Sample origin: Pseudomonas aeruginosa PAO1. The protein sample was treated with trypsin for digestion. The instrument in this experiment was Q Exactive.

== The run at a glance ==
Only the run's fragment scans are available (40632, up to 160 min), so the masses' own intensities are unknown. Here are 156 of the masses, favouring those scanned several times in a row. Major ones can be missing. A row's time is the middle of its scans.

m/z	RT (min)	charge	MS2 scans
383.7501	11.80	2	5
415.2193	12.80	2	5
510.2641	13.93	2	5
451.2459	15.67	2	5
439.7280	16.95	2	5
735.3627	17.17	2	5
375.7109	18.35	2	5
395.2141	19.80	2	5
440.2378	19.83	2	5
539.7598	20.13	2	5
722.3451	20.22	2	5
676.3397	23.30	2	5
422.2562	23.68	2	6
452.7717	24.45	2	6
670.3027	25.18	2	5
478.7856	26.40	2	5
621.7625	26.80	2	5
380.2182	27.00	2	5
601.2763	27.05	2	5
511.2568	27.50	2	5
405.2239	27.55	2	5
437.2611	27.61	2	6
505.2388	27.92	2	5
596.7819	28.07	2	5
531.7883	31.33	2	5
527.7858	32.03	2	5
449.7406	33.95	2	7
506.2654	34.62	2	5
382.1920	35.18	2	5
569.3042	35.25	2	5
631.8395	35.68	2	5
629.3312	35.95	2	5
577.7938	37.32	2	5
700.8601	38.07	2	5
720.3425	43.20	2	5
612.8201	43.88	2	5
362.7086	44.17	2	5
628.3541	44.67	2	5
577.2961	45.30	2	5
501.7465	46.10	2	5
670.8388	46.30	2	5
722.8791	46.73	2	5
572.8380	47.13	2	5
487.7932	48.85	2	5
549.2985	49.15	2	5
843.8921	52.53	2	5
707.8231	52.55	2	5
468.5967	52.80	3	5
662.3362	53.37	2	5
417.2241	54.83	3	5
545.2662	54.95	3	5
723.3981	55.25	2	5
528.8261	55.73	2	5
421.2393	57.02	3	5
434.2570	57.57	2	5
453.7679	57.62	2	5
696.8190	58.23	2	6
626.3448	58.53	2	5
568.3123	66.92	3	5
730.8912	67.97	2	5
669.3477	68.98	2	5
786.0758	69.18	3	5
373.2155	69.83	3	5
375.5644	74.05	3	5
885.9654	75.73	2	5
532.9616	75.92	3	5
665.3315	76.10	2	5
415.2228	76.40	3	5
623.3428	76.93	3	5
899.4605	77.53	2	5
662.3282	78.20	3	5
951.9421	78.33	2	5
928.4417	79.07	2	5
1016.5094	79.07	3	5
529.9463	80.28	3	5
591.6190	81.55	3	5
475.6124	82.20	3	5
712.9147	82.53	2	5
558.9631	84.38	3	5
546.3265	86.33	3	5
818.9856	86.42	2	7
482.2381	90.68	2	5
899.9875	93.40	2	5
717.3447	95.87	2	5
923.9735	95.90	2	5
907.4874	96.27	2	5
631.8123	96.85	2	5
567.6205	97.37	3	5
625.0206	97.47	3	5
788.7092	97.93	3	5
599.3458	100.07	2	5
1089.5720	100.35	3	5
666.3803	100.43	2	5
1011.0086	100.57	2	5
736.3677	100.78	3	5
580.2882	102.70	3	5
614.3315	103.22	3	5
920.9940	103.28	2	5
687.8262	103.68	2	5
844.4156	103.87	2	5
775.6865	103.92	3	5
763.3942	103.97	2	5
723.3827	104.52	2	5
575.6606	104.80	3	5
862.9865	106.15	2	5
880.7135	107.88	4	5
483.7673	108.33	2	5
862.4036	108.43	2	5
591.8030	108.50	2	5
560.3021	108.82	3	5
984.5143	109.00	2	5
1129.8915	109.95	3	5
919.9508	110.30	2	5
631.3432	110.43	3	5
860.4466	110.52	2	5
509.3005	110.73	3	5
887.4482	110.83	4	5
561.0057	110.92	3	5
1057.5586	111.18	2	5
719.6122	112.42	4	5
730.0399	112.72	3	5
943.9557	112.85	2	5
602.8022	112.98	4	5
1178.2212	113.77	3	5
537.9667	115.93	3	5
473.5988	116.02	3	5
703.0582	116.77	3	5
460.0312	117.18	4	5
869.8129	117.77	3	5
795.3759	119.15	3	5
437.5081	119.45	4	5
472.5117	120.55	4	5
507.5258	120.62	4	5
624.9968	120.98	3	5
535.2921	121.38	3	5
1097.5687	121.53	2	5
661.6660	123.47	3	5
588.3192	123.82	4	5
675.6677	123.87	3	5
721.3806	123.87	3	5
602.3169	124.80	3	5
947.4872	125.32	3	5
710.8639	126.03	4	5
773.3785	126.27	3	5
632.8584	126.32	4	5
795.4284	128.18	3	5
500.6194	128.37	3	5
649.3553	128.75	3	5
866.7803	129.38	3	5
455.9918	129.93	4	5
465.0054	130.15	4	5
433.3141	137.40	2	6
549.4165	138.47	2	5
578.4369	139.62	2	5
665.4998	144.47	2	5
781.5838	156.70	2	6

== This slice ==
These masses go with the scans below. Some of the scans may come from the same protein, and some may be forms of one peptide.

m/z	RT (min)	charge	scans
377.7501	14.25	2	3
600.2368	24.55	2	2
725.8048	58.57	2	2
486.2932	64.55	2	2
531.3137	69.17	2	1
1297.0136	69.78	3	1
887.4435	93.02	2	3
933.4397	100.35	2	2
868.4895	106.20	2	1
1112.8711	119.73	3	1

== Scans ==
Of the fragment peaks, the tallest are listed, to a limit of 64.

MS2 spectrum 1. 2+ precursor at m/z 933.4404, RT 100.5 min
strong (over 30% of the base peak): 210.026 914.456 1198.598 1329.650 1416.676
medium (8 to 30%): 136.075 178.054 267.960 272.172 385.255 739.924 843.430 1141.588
Assigned peaks: y2 (272.172); y3 (385.255); y7 (843.430); y8 (914.456); y10 (1141.588); y11 (1198.598); y12 (1329.650); y13 (1416.676); imm. Y (136.075)
Match: GYAGTSMGNIAEEAELPR
Confidence in the match: probable
Source protein: Probable transcriptional regulator (PA0436, Q9I681)

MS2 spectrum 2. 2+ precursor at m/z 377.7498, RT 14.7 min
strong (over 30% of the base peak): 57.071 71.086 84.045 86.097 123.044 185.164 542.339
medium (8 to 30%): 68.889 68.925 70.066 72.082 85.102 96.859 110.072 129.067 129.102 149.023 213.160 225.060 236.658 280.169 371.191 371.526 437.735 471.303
Assigned peaks: y4 (471.303); y5 (542.339); b2 (213.160); y1-H2O (129.102); a2 (185.164); imm. P (70.066); imm. V (72.082); imm. L/I (86.097)
Match: VIAPARK
Confidence in the match: possible
Source protein: Oxidoreductase (PA4017, Q9HX10), if the peptide is right

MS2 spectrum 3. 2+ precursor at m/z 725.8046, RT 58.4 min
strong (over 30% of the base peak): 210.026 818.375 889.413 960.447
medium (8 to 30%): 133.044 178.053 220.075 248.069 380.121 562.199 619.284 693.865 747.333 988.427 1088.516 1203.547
Assigned peaks: y4 (619.284); y5 (747.333); y6 (818.375); y7 (889.413); y8 (960.447); y9 (1088.516); y10 (1203.547); b2 (248.069); b5 (562.199); b9 (988.427); a1 (133.044); a2 (220.075)
Match: C[Carbamidomethyl]SDQAAAQRWEE
Confidence in the match: confident
Source protein: Molybdopterin synthase catalytic subunit (moaE, Q9HX97)

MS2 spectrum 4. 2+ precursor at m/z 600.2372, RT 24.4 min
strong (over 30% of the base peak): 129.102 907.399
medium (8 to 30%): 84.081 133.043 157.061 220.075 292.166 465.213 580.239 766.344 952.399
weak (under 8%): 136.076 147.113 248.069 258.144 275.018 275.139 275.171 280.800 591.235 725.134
Assigned peaks: y1 (147.113); y4 (465.213); y5 (580.239); y7 (766.344); y9 (952.399); b2 (248.069); y1-H2O (129.102); a1 (133.043); a2 (220.075); p-H2O++ (591.235); imm. K-NH3 (84.081)
Match: C[Carbamidomethyl]SGESVDSC[Carbamidomethyl]AK
Confidence in the match: probable
Source protein: Immune protein Tsi1 (tsi1, Q9I2Q0)

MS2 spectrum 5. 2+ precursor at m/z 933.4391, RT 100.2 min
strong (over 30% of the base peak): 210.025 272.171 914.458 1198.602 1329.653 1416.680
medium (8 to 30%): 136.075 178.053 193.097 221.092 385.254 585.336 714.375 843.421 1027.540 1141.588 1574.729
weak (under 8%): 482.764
The same precursor as scan 1 and at about the same time. Shared peaks include that scan's y2, y3, y7, y8, y10, y11, y12 and y13.
Assigned peaks: y2 (272.171); y3 (385.254); y5 (585.336); y6 (714.375); y7 (843.421); y8 (914.458); y9 (1027.540); y10 (1141.588); y11 (1198.602); y12 (1329.653); y13 (1416.680); b2 (221.092); a2 (193.097); imm. Y (136.075)
Match: GYAGTSMGNIAEEAELPR
Confidence in the match: confident
Source protein: Probable transcriptional regulator (PA0436, Q9I681)

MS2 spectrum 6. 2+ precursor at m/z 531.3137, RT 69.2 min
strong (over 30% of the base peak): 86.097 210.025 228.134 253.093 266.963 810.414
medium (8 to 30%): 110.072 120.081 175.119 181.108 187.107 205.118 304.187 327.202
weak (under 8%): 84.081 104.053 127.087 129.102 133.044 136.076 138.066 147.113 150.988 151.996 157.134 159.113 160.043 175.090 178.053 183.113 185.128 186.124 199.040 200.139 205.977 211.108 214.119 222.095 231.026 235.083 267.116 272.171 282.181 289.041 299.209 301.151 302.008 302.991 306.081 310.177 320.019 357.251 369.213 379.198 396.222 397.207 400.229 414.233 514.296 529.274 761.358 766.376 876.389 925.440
Assigned peaks: -
Match: no confident match

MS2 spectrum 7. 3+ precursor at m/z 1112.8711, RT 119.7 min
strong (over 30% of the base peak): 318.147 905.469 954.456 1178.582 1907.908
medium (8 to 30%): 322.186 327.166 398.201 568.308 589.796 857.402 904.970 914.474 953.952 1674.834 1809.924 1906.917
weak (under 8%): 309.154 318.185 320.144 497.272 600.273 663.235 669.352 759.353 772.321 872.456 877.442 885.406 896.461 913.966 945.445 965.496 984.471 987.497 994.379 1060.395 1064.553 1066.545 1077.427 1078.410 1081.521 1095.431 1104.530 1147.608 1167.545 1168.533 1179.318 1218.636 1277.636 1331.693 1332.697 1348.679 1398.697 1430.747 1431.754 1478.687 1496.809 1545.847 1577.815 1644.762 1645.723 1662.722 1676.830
Assigned peaks: y2 (322.186); y4 (600.273); y6 (772.321); y7 (885.406); y8 (984.471); y9 (1081.521); y10 (1178.582); y10++ (589.796); y11 (1277.636); y12 (1348.679); y15 (1674.834); b6 (663.235); b9 (994.379); b10 (1095.431); b16 (1662.722); b10-H2O (1077.427); b10-NH3 (1078.410); b16-NH3 (1645.723); int QPT-H2O (309.154); int QPT (327.166); int PTQA (398.201); int PTQAV (497.272); int PASALQ (568.308)
Match: MNDTSNPYATPASALQPTQAVPPVIGDYDFR
Confidence in the match: probable
Source protein: Transmembrane protein (PA4317, Q9HW84)

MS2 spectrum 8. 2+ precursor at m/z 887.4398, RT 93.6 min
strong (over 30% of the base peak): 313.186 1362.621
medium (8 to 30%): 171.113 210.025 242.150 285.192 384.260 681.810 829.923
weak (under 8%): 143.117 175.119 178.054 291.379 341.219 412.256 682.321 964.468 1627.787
Assigned peaks: y1 (175.119); y8 (964.468); y12 (1362.621); y12++ (681.810); b2 (171.113); b3 (242.150); b4 (313.186); b5 (412.256); a2 (143.117); a4 (285.192); a5 (384.260); int VAAV (341.219)
Match: AVAAVPGEDLSSEEMIR
Confidence in the match: probable
Source protein: Holliday junction branch migration complex subunit RuvA (ruvA, Q51425)

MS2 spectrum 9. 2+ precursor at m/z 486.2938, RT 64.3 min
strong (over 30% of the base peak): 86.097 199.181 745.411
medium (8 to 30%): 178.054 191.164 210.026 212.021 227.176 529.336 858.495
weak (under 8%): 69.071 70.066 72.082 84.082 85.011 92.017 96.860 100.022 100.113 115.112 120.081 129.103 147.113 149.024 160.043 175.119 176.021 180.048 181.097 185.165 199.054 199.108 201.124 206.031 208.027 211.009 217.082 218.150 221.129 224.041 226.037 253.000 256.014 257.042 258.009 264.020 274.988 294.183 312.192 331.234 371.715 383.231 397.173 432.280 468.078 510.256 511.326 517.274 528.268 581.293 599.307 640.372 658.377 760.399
Assigned peaks: y1 (147.113); y2 (218.150); y3 (331.234); y4 (432.280); y5 (529.336); y6 (658.377); y7 (745.411); y8 (858.495); b2 (227.176); y1-H2O (129.103); y2-NH3 (201.124); y5-H2O (511.326); y6-H2O (640.372); a2 (199.181); int PT-H2O (181.097); int PT (199.108); int SE (217.082); int PTL-H2O (294.183); int PTL (312.192); int PTLA (383.231); imm. P (70.066); imm. K-NH3 (84.082); imm. L/I (86.097)
Match: ILSEPTLAK
Confidence in the match: confident
Source protein: Oxidoreductase (PA4017, Q9HX10)

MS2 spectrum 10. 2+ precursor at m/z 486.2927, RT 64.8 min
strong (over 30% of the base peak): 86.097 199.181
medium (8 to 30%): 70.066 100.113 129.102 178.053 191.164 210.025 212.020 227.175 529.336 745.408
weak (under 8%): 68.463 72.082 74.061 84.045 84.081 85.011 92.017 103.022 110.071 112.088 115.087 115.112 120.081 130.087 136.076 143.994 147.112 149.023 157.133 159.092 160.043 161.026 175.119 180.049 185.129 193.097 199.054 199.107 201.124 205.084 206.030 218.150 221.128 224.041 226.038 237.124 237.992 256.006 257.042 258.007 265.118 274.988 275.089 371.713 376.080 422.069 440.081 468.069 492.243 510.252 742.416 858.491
The same precursor as scan 9 and at about the same time. Shared peaks include that scan's b2, y1, y2, y5, y7 and y8.
Assigned peaks: y1 (147.112); y2 (218.150); y5 (529.336); y7 (745.408); y8 (858.491); b2 (227.175); y1-H2O (129.102); y1-NH3 (130.087); y2-NH3 (201.124); a2 (199.181); int LA-CO (157.133); int LA (185.129); int PT (199.107); imm. P (70.066); imm. T (74.061); imm. E-H2O (84.045); imm. K-NH3 (84.081); imm. L/I (86.097)
Match: ILSEPTLAK
Confidence in the match: confident
Source protein: Oxidoreductase (PA4017, Q9HX10)

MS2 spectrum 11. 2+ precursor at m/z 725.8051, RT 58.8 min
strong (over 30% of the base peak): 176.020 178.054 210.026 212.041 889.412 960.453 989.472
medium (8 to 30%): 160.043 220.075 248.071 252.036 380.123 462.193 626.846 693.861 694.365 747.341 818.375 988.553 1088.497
Same precursor as scan 3 and at about the same time. Recurring here: scan 3's b2, y5, y6, y7, y8 and y9.
Assigned peaks: y5 (747.341); y6 (818.375); y7 (889.412); y8 (960.453); y9 (1088.497); b2 (248.071); a2 (220.075)
Match: C[Carbamidomethyl]SDQAAAQRWEE
Confidence in the match: confident
Source protein: Molybdopterin synthase catalytic subunit (moaE, Q9HX97)

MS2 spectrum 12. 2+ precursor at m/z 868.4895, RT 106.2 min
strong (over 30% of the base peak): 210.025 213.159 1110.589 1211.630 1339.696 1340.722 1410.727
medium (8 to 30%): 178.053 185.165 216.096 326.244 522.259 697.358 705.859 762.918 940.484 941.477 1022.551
Assigned peaks: y8 (940.484); y10 (1110.589); y11 (1211.630); y13 (1339.696); y14 (1410.727); b2 (213.159); b3 (326.244); y14-NH3++ (697.358); a2 (185.165)
Match: VLLAGATGLTGEHLLDR
Confidence in the match: probable
Source protein: Oxidoreductase (PA4017, Q9HX10)

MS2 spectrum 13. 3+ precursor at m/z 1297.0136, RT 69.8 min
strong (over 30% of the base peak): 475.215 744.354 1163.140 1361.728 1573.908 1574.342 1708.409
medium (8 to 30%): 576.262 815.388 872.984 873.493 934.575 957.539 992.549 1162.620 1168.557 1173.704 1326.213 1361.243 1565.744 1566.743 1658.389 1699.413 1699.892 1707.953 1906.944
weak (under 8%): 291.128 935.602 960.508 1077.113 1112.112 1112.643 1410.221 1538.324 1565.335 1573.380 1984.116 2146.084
Assigned peaks: -
Match: no confident match

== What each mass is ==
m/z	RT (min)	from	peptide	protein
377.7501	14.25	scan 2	VIAPARK (only a guess)	Oxidoreductase (Q9HX10), if the peptide is right
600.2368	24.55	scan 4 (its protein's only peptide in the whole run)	C[Carbamidomethyl]SGESVDSC[Carbamidomethyl]AK	tsi1 (rests on one peptide)
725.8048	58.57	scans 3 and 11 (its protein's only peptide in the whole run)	C[Carbamidomethyl]SDQAAAQRWEE	moaE (rests on one peptide)
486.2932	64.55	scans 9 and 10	ILSEPTLAK	Oxidoreductase (Q9HX10)
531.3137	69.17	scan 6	unlabelled	-
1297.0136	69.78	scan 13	unlabelled	-
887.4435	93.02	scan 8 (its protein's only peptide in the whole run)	AVAAVPGEDLSSEEMIR	ruvA (rests on one peptide)
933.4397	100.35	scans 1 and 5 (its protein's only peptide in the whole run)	GYAGTSMGNIAEEAELPR	Probable transcriptional regulator (Q9I681) (rests on one peptide)
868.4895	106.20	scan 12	VLLAGATGLTGEHLLDR	Oxidoreductase (Q9HX10)
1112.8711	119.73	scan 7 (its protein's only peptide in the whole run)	MNDTSNPYATPASALQPTQAVPPVIGDYDFR	Transmembrane protein (Q9HW84) (rests on one peptide)

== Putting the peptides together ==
- Scans 9, 10 and 12: 2 peptides of Oxidoreductase (PA4017, Q9HX10). These scans cover residues 8-33 of its 213 residues. Scan 2 may belong here too.